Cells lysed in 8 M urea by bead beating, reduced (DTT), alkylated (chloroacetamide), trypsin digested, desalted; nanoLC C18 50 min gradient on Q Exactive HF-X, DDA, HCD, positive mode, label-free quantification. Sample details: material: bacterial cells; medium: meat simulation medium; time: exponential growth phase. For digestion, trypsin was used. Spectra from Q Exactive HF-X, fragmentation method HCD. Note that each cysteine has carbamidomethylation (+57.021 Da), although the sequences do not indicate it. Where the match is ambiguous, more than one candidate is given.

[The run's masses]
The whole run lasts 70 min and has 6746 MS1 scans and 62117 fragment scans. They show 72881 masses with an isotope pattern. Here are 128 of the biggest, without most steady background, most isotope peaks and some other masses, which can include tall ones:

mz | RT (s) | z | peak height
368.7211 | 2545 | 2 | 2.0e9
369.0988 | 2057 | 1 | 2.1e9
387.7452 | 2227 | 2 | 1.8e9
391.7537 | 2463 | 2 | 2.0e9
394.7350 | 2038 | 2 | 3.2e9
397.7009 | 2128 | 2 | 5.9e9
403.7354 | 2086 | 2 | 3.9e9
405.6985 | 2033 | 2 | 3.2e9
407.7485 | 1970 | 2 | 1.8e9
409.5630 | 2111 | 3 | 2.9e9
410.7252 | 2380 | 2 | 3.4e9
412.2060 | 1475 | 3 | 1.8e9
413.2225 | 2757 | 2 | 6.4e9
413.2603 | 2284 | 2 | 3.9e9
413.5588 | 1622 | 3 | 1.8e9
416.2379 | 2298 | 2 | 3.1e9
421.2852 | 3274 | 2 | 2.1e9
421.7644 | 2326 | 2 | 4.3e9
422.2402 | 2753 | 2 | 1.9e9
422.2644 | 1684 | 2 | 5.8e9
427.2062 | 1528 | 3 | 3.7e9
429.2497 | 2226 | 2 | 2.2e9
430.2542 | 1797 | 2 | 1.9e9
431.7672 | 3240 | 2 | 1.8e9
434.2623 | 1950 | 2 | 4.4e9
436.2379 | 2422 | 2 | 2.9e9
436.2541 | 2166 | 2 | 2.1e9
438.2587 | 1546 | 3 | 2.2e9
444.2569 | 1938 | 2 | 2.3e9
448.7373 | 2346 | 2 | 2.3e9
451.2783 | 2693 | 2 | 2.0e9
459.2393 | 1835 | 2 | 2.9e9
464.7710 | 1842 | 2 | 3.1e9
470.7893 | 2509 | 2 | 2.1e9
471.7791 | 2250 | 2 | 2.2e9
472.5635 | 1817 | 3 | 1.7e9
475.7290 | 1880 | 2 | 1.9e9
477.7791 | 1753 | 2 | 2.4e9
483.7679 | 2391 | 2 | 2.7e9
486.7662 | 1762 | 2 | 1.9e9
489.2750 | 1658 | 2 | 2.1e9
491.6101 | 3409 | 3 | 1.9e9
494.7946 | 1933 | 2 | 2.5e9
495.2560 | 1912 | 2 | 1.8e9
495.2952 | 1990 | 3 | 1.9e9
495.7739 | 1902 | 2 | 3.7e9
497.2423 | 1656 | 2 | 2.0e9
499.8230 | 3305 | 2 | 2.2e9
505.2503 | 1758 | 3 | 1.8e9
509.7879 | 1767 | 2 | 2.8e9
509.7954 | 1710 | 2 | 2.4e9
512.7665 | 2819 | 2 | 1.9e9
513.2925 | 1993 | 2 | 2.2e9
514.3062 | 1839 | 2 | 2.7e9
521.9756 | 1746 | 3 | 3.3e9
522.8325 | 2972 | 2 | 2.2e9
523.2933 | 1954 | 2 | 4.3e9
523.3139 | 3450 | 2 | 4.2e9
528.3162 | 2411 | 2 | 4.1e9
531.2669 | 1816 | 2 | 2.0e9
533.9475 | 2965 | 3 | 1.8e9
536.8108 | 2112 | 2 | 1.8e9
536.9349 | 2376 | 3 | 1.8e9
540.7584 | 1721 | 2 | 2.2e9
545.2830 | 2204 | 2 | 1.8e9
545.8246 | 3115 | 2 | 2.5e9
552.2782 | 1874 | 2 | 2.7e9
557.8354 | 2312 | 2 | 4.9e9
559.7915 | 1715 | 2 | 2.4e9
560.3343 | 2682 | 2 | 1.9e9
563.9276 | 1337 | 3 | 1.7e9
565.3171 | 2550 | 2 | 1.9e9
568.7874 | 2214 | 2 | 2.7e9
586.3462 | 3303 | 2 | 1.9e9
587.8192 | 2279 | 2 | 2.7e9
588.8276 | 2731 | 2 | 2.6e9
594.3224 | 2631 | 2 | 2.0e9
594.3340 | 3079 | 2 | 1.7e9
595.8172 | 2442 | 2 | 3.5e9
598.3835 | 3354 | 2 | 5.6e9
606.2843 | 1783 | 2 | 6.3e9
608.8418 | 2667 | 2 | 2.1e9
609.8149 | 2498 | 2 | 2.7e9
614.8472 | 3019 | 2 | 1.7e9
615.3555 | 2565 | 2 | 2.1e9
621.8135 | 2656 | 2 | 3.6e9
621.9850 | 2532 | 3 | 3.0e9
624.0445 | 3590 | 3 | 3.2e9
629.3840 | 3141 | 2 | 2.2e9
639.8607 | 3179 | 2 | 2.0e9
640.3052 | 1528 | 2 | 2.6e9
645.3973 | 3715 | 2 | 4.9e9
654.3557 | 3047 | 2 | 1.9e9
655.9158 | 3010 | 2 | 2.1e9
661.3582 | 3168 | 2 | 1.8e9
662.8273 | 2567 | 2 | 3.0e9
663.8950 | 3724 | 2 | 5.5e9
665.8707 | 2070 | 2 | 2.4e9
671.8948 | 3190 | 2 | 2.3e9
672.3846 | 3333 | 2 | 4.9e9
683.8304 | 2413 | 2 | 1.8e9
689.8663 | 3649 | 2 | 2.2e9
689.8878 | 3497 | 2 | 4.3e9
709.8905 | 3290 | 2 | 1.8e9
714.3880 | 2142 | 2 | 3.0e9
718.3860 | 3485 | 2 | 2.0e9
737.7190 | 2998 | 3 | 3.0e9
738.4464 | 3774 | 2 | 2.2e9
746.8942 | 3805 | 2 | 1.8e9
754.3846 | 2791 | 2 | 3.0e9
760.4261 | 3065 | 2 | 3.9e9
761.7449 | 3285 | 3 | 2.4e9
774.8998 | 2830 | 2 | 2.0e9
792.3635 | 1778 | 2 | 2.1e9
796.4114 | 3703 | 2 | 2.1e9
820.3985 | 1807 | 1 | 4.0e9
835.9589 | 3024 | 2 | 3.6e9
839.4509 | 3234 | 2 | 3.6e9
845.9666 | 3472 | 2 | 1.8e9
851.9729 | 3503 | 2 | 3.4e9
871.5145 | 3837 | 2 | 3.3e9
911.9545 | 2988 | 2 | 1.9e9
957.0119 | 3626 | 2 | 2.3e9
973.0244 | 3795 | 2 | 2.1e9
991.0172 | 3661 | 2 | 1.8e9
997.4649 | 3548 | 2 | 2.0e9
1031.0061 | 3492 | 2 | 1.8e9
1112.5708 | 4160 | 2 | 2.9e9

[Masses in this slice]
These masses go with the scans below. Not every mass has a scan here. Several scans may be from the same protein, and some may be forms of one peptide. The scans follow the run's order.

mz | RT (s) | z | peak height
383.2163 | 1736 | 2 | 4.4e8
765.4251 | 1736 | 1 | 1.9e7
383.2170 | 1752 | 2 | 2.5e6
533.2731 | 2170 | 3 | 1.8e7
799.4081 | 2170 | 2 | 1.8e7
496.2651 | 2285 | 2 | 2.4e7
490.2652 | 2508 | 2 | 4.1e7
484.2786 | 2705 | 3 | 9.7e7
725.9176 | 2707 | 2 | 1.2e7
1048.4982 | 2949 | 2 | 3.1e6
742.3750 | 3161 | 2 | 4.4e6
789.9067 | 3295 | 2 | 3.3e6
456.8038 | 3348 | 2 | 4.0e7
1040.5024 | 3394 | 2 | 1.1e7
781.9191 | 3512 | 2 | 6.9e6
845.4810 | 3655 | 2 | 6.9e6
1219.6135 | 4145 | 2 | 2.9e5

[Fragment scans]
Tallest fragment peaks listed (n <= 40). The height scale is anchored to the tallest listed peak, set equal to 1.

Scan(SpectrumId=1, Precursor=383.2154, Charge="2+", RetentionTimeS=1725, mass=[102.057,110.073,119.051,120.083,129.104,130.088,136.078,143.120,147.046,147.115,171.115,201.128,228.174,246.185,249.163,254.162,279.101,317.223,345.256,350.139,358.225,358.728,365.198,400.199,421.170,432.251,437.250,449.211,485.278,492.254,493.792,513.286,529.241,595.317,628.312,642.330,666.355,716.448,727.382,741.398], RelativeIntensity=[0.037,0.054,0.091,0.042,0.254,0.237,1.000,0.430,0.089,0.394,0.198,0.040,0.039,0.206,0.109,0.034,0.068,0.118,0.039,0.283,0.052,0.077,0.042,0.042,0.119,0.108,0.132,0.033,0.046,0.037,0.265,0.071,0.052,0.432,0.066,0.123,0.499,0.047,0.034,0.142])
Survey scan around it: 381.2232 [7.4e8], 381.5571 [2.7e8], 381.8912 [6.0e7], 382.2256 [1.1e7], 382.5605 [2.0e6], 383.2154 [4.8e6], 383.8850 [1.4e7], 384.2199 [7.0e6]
Peptide candidates:
* VAYDAVK, 99%
What each peak is: y1-H2O = 129.104 | y1-NH3 = 130.088 | immonium Y = 136.078 | a2 = 143.120 | y1 = 147.115 | b2 = 171.115 | y2-H2O = 228.174 | y2 = 246.185 | internal YD = 279.101 | y3 = 317.223 | internal AYD = 350.139 | y4 = 432.251 | b4 = 449.211 | y5 = 595.317 | y6 = 666.355

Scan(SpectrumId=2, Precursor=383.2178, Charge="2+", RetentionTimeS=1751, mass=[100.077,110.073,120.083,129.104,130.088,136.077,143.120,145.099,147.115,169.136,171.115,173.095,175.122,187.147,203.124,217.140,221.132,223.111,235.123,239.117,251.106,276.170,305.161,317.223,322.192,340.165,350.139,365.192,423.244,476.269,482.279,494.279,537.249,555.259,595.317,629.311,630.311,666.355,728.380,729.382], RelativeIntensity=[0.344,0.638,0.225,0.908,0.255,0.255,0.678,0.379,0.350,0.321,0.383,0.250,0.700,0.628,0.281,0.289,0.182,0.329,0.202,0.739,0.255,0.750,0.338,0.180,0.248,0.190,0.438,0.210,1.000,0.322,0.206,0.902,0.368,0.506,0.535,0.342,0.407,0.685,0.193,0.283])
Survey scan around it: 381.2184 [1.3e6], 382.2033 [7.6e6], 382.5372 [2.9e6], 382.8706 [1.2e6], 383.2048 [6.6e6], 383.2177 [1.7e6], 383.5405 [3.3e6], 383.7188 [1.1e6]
Same precursor as scan 1 and at about the same time. Recurring here: scan 1's b2, y1, y3, y5 and y6.
Peptide candidates:
* VAYDAVK, 98%
What each peak is: y1-H2O = 129.104 | y1-NH3 = 130.088 | immonium Y = 136.077 | a2 = 143.120 | y1 = 147.115 | b2 = 171.115 | y3 = 317.223 | y5 = 595.317 | y6 = 666.355
Likely also present: THTTNVATFR, charge 3, m/z 383.21; its peaks: y1 = 175.122 | b2 = 239.117 | y2 = 322.192 | b3 = 340.165 | y3 = 423.244 | y4 = 494.279 | b5 = 555.259

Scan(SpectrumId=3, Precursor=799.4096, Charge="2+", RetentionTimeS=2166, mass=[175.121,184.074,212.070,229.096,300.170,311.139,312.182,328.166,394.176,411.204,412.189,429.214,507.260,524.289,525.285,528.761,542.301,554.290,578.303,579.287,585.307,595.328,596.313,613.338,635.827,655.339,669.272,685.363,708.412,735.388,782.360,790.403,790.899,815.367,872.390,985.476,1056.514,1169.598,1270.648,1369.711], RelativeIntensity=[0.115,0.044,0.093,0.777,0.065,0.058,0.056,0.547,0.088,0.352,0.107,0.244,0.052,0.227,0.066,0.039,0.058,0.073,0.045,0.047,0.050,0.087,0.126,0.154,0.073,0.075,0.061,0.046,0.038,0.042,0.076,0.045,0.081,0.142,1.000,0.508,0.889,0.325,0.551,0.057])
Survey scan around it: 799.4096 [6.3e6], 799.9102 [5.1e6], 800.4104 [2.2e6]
Peptide candidates:
* NNVTIAIGCTGGQHR, 99%
What each peak is: y1 = 175.121 | b2-NH3 = 212.070 | b2 = 229.096 | a3 = 300.170 | b3-NH3 = 311.139 | y2 = 312.182 | b3 = 328.166 | b4-H2O = 411.204 | b4-NH3 = 412.189 | b4 = 429.214 | b5-H2O = 524.289 | y10^2+ = 528.761 | b5 = 542.301 | y5 = 554.290 | y11^2+ = 585.307 | b6-H2O = 595.328 | b6-NH3 = 596.313 | b6 = 613.338 | y12^2+ = 635.827 | y6 = 655.339 | y13^2+ = 685.363 | b7-H2O = 708.412 | precursor-H2O^2+ = 790.403 | precursor-NH3^2+ = 790.899 | y7 = 815.367 | y8 = 872.390 | y9 = 985.476 | y10 = 1056.514 | y11 = 1169.598 | y12 = 1270.648 | y13 = 1369.711

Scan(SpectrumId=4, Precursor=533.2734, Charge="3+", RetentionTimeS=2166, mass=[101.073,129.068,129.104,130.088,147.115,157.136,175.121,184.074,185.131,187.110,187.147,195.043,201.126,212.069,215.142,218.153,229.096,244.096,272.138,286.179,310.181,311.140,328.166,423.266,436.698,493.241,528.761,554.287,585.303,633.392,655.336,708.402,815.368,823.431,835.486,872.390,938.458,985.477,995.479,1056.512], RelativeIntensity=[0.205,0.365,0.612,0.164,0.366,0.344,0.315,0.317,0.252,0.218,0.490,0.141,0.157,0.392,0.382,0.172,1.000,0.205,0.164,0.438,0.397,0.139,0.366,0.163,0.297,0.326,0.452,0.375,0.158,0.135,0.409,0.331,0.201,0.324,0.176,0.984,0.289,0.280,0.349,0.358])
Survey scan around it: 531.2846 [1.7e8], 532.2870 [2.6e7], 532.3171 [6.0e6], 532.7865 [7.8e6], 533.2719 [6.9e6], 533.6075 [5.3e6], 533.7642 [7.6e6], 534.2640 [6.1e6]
Same neutral mass as scan 3, at another charge and at about the same time. The peaks in common include that scan's y5, y6, y7, y8, y9, y10, y10^2+ and y11^2+.
Peptide candidates:
* NNVTIAIGCTGGQHR, 99%
What each peak is: immonium Q = 101.073 | internal IA-CO = 157.136 | y1 = 175.121 | internal IA = 185.131 | internal TI-CO = 187.147 | internal VT = 201.126 | b2-NH3 = 212.069 | internal TI = 215.142 | b2 = 229.096 | internal TIA = 286.179 | b3-NH3 = 311.140 | b3 = 328.166 | y8^2+ = 436.698 | y9^2+ = 493.241 | y10^2+ = 528.761 | y5 = 554.287 | y11^2+ = 585.303 | y6 = 655.336 | y7 = 815.368 | y8 = 872.390 | y9 = 985.477 | y10 = 1056.512

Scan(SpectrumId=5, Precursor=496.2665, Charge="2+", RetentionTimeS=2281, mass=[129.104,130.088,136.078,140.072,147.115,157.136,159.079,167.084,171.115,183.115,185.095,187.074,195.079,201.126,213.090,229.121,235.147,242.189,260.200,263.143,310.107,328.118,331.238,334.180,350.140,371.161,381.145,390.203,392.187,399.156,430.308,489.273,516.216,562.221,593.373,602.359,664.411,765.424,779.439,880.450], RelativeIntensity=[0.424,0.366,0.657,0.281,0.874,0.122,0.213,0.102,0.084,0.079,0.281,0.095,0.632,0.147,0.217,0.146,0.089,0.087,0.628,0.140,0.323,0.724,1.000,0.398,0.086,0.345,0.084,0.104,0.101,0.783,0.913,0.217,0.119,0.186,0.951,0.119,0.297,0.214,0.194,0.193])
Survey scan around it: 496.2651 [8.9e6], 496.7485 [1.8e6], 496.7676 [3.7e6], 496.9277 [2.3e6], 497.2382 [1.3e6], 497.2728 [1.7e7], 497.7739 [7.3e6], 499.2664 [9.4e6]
Peptide candidates:
* ET[-18.0106]DAYVALK, 60%
* E[-18.0106]TDAYVALK, 30%
The site of the modification is ambiguous.
What each peak is (best match): y1-H2O = 129.104 | y1-NH3 = 130.088 | immonium Y = 136.078 | y1 = 147.115 | internal DA-CO = 159.079 | internal VA = 171.115 | a2 = 185.095 | internal DA = 187.074 | b2-H2O = 195.079 | b2 = 213.090 | internal YV-CO = 235.147 | y2-H2O = 242.189 | y2 = 260.200 | internal YV = 263.143 | b3-H2O = 310.107 | b3 = 328.118 | y3 = 331.238 | internal AYV = 334.180 | internal DAY = 350.140 | a4 = 371.161 | b4-H2O = 381.145 | b4 = 399.156 | y4 = 430.308 | b5 = 562.221 | y5 = 593.373 | y6 = 664.411 | y7 = 779.439

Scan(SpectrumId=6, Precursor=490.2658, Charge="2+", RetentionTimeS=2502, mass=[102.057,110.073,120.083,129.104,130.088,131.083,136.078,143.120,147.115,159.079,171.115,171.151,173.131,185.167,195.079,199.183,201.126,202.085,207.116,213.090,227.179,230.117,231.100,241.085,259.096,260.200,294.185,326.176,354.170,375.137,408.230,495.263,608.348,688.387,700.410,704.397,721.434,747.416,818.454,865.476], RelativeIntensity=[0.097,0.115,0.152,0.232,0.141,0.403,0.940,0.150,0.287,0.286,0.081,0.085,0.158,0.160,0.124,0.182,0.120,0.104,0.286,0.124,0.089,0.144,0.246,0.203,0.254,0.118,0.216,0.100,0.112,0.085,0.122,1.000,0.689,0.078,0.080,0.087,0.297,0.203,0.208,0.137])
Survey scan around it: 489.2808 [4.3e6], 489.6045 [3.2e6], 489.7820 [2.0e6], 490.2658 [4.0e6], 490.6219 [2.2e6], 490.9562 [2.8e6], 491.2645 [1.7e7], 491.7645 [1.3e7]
Peptide candidates:
* EEIISNFK, 99%
What each peak is: a1 = 102.057 | immonium F = 120.083 | y1-H2O = 129.104 | y1-NH3 = 130.088 | y1 = 147.115 | internal IS-CO = 173.131 | internal II-CO = 199.183 | internal IS = 201.126 | internal SN = 202.085 | internal II = 227.179 | a2 = 231.100 | b2-H2O = 241.085 | b2 = 259.096 | y2 = 294.185 | b3-H2O = 354.170 | y3 = 408.230 | y4 = 495.263 | y5 = 608.348 | y6 = 721.434

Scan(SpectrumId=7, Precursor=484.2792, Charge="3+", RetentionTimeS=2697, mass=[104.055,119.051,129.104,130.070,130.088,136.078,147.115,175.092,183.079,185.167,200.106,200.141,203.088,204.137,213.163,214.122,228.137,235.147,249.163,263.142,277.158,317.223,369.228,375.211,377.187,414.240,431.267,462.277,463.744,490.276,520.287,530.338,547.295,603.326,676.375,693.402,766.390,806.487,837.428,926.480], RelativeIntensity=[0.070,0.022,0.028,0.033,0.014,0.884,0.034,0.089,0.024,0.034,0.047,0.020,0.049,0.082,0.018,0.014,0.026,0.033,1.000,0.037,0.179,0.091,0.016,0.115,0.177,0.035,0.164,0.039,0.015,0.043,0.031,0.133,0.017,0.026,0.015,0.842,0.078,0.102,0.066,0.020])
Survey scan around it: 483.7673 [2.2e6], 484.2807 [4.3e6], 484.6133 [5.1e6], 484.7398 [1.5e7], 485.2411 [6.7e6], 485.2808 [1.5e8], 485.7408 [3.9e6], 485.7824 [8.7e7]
Peptide candidates:
* AQLVIDTSHLTPR, 90%
What each peak is: b2-NH3 = 183.079 | b2 = 200.106 | y8^2+ = 463.744 | y9^2+ = 520.287 | y8 = 926.480

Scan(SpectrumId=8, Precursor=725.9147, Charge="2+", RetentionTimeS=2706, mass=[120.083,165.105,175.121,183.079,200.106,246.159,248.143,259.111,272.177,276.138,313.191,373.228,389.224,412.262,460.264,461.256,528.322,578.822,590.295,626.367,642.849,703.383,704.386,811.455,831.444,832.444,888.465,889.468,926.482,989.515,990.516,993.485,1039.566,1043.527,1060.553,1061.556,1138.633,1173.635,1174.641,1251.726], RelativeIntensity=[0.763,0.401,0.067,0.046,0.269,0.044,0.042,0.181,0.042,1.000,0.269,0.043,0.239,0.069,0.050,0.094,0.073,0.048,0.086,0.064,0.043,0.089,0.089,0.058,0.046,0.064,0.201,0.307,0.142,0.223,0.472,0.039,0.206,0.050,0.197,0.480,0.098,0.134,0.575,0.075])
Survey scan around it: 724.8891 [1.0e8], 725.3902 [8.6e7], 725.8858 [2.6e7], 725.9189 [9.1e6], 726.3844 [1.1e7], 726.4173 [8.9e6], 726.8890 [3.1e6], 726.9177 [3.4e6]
Peptide candidates:
* AQLVIDTSHLTPR, 99%
What each peak is: y1 = 175.121 | b2-NH3 = 183.079 | b2 = 200.106 | y2 = 272.177 | b3 = 313.191 | y3 = 373.228 | b4 = 412.262 | y11^2+ = 626.367 | y7 = 811.455 | y8 = 926.482 | y9 = 1039.566 | y10 = 1138.633 | y11 = 1251.726

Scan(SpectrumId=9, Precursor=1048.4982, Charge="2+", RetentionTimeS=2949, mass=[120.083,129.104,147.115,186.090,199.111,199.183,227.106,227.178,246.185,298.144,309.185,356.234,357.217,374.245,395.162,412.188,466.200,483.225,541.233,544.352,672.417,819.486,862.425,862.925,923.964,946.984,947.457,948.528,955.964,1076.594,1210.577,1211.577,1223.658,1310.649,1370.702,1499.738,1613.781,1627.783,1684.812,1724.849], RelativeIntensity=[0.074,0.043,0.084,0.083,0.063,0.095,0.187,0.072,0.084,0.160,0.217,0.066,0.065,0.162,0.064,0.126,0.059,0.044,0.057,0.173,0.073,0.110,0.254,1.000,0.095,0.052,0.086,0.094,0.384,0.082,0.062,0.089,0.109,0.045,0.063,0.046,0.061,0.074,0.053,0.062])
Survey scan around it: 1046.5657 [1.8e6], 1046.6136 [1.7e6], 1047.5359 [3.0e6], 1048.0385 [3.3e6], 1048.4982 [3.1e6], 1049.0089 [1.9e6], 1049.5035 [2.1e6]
Peptide candidates:
* ANPEANEM[+15.9949]FQEFQGIQVK, 90%
What each peak is: immonium F = 120.083 | y1-H2O = 129.104 | y1 = 147.115 | b2 = 186.090 | internal PE-CO = 199.111 | internal PE = 227.106 | y2 = 246.185 | internal PEA = 298.144 | y3-H2O = 356.234 | y3-NH3 = 357.217 | y3 = 374.245 | b4-NH3 = 395.162 | b4 = 412.188 | b5-NH3 = 466.200 | b5 = 483.225 | internal PEANE = 541.233 | y5 = 544.352 | y6 = 672.417 | y7 = 819.486 | y16-CH4SO^2+ = 923.964 | y16-NH3^2+ = 947.457 | y8 = 948.528 | y16^2+ = 955.964 | y9 = 1076.594 | y10 = 1223.658 | y11 = 1370.702 | y12 = 1499.738 | y13 = 1613.781 | y14 = 1684.812

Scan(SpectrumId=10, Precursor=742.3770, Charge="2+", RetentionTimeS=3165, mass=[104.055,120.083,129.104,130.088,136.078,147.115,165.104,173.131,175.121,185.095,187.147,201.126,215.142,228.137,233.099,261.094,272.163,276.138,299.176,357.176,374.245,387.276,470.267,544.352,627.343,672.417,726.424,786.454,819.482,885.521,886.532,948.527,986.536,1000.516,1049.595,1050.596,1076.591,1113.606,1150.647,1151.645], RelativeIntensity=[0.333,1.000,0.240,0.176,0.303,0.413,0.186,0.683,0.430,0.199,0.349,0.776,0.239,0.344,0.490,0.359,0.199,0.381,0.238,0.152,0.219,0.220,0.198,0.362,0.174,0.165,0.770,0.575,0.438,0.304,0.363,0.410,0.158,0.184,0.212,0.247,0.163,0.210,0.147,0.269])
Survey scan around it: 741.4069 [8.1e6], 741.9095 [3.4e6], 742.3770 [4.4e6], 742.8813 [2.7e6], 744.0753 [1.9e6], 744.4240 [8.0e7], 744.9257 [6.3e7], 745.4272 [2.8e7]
Against scan 9, the neutral mass is about 612.24 Da lighter. Shared peaks include scan 9's y1, y3, y5, y6, y7, y8 and y9.
Peptide candidates:
* EMFQEFQGIQVK, 99%
What each peak is: immonium M = 104.055 | immonium F = 120.083 | y1-H2O = 129.104 | y1-NH3 = 130.088 | y1 = 147.115 | a2 = 233.099 | b2 = 261.094 | internal QGI = 299.176 | y3 = 374.245 | y5 = 544.352 | y6 = 672.417 | y7 = 819.482 | y8 = 948.527 | y9 = 1076.591

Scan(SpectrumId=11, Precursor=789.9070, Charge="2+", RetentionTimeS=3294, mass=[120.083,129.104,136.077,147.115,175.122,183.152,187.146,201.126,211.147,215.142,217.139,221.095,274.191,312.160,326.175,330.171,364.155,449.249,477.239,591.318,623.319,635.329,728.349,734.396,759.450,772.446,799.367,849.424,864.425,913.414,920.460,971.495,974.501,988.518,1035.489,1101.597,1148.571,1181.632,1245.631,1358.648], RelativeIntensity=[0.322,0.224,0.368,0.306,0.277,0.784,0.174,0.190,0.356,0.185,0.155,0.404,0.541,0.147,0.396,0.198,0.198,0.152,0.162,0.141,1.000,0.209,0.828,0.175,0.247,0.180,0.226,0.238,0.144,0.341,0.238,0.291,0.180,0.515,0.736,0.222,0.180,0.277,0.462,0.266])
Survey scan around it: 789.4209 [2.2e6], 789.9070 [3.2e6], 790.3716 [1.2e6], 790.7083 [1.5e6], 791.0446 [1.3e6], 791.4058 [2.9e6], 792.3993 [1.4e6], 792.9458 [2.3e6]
Peptide candidates:
* YGLPIDADVVM[+15.9949]DVR, 99%
What each peak is: immonium Y = 136.077 | y1 = 175.122 | b2 = 221.095 | y2 = 274.191 | internal PID = 326.175 | y11-CH4SO^2+ = 591.318 | y11^2+ = 623.319 | y5 = 635.329 | y6 = 734.396 | y7 = 849.424 | y8 = 920.460 | y9-CH4SO = 971.495 | y9 = 1035.489 | y10 = 1148.571 | y11-CH4SO = 1181.632 | y11 = 1245.631
Likely also present: ITDFLSENAEVIAR, charge 2, m/z 789.42; its peaks: b2 = 215.142 | b3 = 330.171 | b4 = 477.239 | y7 = 772.446 | y9 = 988.518 | y10 = 1101.597

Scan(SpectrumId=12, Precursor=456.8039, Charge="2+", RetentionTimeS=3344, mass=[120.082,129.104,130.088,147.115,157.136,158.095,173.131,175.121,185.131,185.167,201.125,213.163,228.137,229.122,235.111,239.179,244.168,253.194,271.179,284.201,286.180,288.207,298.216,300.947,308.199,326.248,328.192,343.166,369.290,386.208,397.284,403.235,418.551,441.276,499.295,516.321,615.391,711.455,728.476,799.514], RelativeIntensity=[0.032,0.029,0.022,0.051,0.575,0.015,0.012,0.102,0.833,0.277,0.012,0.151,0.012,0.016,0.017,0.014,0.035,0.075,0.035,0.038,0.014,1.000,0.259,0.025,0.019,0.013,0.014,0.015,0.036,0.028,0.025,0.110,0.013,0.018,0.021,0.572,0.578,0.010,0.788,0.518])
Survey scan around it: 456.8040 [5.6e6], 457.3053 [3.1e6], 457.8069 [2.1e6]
Peptide candidates:
* IALVIDLR, 99%
What each peak is: a2 = 157.136 | y1-NH3 = 158.095 | y1 = 175.121 | b2 = 185.131 | internal LV-CO = 185.167 | internal ID-CO = 201.125 | internal LV = 213.163 | internal ID = 229.122 | y2-NH3 = 271.179 | internal ALV = 284.201 | y2 = 288.207 | b3 = 298.216 | y5^2+ = 308.199 | internal LVI = 326.248 | internal VID = 328.192 | a4 = 369.290 | y3-NH3 = 386.208 | b4 = 397.284 | y3 = 403.235 | internal LVID = 441.276 | y4-NH3 = 499.295 | y4 = 516.321 | y5 = 615.391 | y6-NH3 = 711.455 | y6 = 728.476 | y7 = 799.514

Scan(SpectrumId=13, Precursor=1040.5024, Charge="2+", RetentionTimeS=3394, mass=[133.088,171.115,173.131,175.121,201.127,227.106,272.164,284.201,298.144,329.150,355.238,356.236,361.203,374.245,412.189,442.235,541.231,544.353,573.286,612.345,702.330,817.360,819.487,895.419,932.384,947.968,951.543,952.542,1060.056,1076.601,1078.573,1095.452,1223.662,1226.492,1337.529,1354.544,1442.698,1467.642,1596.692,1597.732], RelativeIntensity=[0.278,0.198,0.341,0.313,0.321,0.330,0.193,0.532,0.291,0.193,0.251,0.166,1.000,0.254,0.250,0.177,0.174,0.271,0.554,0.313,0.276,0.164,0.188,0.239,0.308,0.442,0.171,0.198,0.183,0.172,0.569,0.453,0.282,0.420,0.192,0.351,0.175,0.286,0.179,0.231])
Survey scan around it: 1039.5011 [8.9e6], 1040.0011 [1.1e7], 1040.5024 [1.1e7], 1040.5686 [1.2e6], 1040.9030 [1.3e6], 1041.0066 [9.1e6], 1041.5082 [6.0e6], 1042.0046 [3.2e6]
Relative to scan 9, the neutral mass is about 15.99 Da lighter. The peaks in common include that scan's b4, y3, y5, y7, y9 and y10. Shifted by that mass, divided by the ion's charge: scan 9's y16^2+ to 947.968.
Peptide candidates:
* ANPEANEMFQEFQGIQVK, 90%
What each peak is: y3-H2O = 356.236 | y3 = 374.245 | b4 = 412.189 | y5 = 544.353 | y7 = 819.487 | y16^2+ = 947.968 | y9 = 1076.601 | y10 = 1223.662
Likely also present: GIIAQEIQMYDDEPDWR, charge 2, m/z 1039.98; its peaks: b2 = 171.115 | y1 = 175.121 | b3 = 284.201 | b4 = 355.238 | y2 = 361.203 | y4 = 573.286 | b6 = 612.345 | y5 = 702.330 | y6 = 817.360 | y7 = 932.384 | y8 = 1095.452 | y9 = 1226.492 | y11 = 1467.642 | y12 = 1596.692

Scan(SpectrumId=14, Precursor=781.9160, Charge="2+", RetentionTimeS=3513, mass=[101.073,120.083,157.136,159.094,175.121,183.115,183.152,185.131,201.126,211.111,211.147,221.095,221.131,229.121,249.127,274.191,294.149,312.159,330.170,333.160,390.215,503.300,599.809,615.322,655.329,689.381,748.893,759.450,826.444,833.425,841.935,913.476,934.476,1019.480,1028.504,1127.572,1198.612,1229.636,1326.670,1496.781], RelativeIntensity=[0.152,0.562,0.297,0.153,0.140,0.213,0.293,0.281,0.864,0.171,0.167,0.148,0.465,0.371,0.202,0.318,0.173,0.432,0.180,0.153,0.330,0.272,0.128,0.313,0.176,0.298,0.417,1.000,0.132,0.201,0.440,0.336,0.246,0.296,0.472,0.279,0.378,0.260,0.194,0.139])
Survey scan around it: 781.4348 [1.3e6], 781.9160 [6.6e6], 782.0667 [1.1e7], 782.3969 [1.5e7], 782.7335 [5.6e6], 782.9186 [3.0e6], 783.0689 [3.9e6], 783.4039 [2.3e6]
Compared with scan 11, this peptide measures about 15.98 Da lighter. Recurring here: scan 11's b2, y1 and y2. Shifted by that mass, divided by the ion's charge: scan 11's y7 to 833.425, y11 to 1229.636, y11^2+ to 615.322.
Peptide candidates:
* YGLPIDADVVMDVR, 90%
What each peak is: y1 = 175.121 | b2 = 221.095 | y2 = 274.191 | y11^2+ = 615.322 | y7 = 833.425 | y11 = 1229.636
Likely also present: EVTFGQWGLQAVDSHWITNR, charge 3, m/z 782.07; its peaks: b2 = 229.121 | b3 = 330.170 | y3 = 390.215 | y4 = 503.300 | y5 = 689.381 | y6 = 826.444 | y7 = 913.476 | y8 = 1028.504 | y9 = 1127.572 | y10 = 1198.612 | y11 = 1326.670 | y13 = 1496.781

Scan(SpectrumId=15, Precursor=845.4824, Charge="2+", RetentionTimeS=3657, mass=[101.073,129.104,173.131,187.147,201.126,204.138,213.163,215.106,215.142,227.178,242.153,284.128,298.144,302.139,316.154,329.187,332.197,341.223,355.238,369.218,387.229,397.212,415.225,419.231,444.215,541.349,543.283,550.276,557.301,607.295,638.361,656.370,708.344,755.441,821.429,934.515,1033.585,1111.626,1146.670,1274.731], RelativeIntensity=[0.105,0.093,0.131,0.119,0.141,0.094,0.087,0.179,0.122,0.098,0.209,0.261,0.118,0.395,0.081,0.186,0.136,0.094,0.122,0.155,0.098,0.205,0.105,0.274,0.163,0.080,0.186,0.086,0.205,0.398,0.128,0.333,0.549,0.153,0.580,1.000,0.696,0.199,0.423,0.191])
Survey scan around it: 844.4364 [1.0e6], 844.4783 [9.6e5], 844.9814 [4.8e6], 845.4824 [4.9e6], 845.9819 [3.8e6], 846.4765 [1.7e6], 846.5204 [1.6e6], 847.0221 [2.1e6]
Peptide candidates:
* VDSLQLVIITGMSGAGK picked at isotope +1, 99%
What each peak is: immonium Q = 101.073 | y1-H2O = 129.104 | internal SL-CO = 173.131 | internal IT-CO = 187.147 | internal SL = 201.126 | y2 = 204.138 | internal LV = 213.163 | b2 = 215.106 | internal IT = 215.142 | internal II = 227.178 | internal LQ = 242.153 | b3-H2O = 284.128 | internal DSL-H2O = 298.144 | b3 = 302.139 | internal DSL = 316.154 | internal SLQ = 329.187 | y4 = 332.197 | internal QLV = 341.223 | internal LQL = 355.238 | a4 = 387.229 | b4-H2O = 397.212 | b4 = 415.225 | y5 = 419.231 | internal DSLQ = 444.215 | b5 = 543.283 | y6 = 550.276 | y7 = 607.295 | b6-H2O = 638.361 | b6 = 656.370 | y8 = 708.344 | b7 = 755.441 | y9 = 821.429 | y10 = 934.515 | y11 = 1033.585 | y12 = 1146.670 | y13 = 1274.731

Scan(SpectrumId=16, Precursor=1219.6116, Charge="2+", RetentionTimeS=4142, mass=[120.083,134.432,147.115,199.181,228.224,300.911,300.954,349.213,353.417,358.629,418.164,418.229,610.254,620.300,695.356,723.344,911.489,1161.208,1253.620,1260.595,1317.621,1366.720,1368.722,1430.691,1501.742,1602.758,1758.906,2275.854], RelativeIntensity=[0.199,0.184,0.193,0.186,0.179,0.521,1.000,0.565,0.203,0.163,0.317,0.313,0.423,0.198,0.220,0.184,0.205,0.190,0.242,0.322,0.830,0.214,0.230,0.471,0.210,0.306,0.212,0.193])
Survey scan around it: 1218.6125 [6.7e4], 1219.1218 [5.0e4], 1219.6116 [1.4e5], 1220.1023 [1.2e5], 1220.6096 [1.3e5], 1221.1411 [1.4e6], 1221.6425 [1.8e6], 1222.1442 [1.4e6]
Peptide candidates:
* AFFDEILTAIGSM[+15.9949]DNTSFITTK, 90%
What each peak is: immonium F = 120.083 | y1 = 147.115 | y3 = 349.213 | internal DNTS = 418.164 | b5 = 610.254 | b6 = 723.344 | y8 = 911.489 | y12-CH4SO = 1253.620 | y11 = 1260.595 | y12 = 1317.621 | y13 = 1430.691 | y14 = 1501.742 | y15 = 1602.758

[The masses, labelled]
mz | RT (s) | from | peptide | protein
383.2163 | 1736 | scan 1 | VAYDAVK | a variant or close relative of UPF0342 protein MX635_07290 (A0AAW8R8U0)
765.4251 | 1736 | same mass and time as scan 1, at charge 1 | VAYDAVK | a variant or close relative of UPF0342 protein MX635_07290 (A0AAW8R8U0)
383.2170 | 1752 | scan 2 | VAYDAVK | a variant or close relative of UPF0342 protein MX635_07290 (A0AAW8R8U0)
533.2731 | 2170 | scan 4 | NNVTIAIGCTGGQHR | RNase adapter RapZ (A0A5F0MY82)
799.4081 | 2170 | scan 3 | NNVTIAIGCTGGQHR | RNase adapter RapZ (A0A5F0MY82)
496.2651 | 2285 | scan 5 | ET[-18.0106]DAYVALK (site uncertain) | UPF0342 protein MX635_07290 (A0AAW8R8U0)
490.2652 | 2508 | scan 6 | EEIISNFK | RNase adapter RapZ (A0A5F0MY82)
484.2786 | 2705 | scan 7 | AQLVIDTSHLTPR | RNase adapter RapZ (A0A5F0MY82)
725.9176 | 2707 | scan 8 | AQLVIDTSHLTPR | RNase adapter RapZ (A0A5F0MY82)
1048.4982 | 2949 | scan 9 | ANPEANEM[+15.9949]FQEFQGIQVK | UPF0342 protein MX635_07290 (A0AAW8R8U0)
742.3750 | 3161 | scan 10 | EMFQEFQGIQVK | UPF0342 protein MX635_07290 (A0AAW8R8U0)
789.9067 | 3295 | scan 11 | YGLPIDADVVM[+15.9949]DVR | RNase adapter RapZ (A0A5F0MY82)
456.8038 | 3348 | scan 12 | IALVIDLR | RNase adapter RapZ (A0A5F0MY82)
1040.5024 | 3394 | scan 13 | ANPEANEMFQEFQGIQVK | UPF0342 protein MX635_07290 (A0AAW8R8U0)
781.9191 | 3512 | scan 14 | YGLPIDADVVMDVR | RNase adapter RapZ (A0A5F0MY82)
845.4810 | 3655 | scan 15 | VDSLQLVIITGMSGAGK picked at isotope +1 | RNase adapter RapZ (A0A5F0MY82)
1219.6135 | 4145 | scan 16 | AFFDEILTAIGSM[+15.9949]DNTSFITTK | RNase adapter RapZ (A0A5F0MY82)

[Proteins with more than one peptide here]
- Scans 1, 2, 5, 9, 10 and 13: 4 peptides of UPF0342 protein MX635_07290 (MX635_07290, A0AAW8R8U0) or of its close relatives.
- Scans 3, 4, 6, 7, 8, 11, 12, 14, 15 and 16: 7 peptides of RNase adapter RapZ (CKN69_00485, A0A5F0MY82). These scans cover residues 2-18, 57-64, 67-88, 136-148, 152-159, 177-190 and 245-259 of its 295 residues.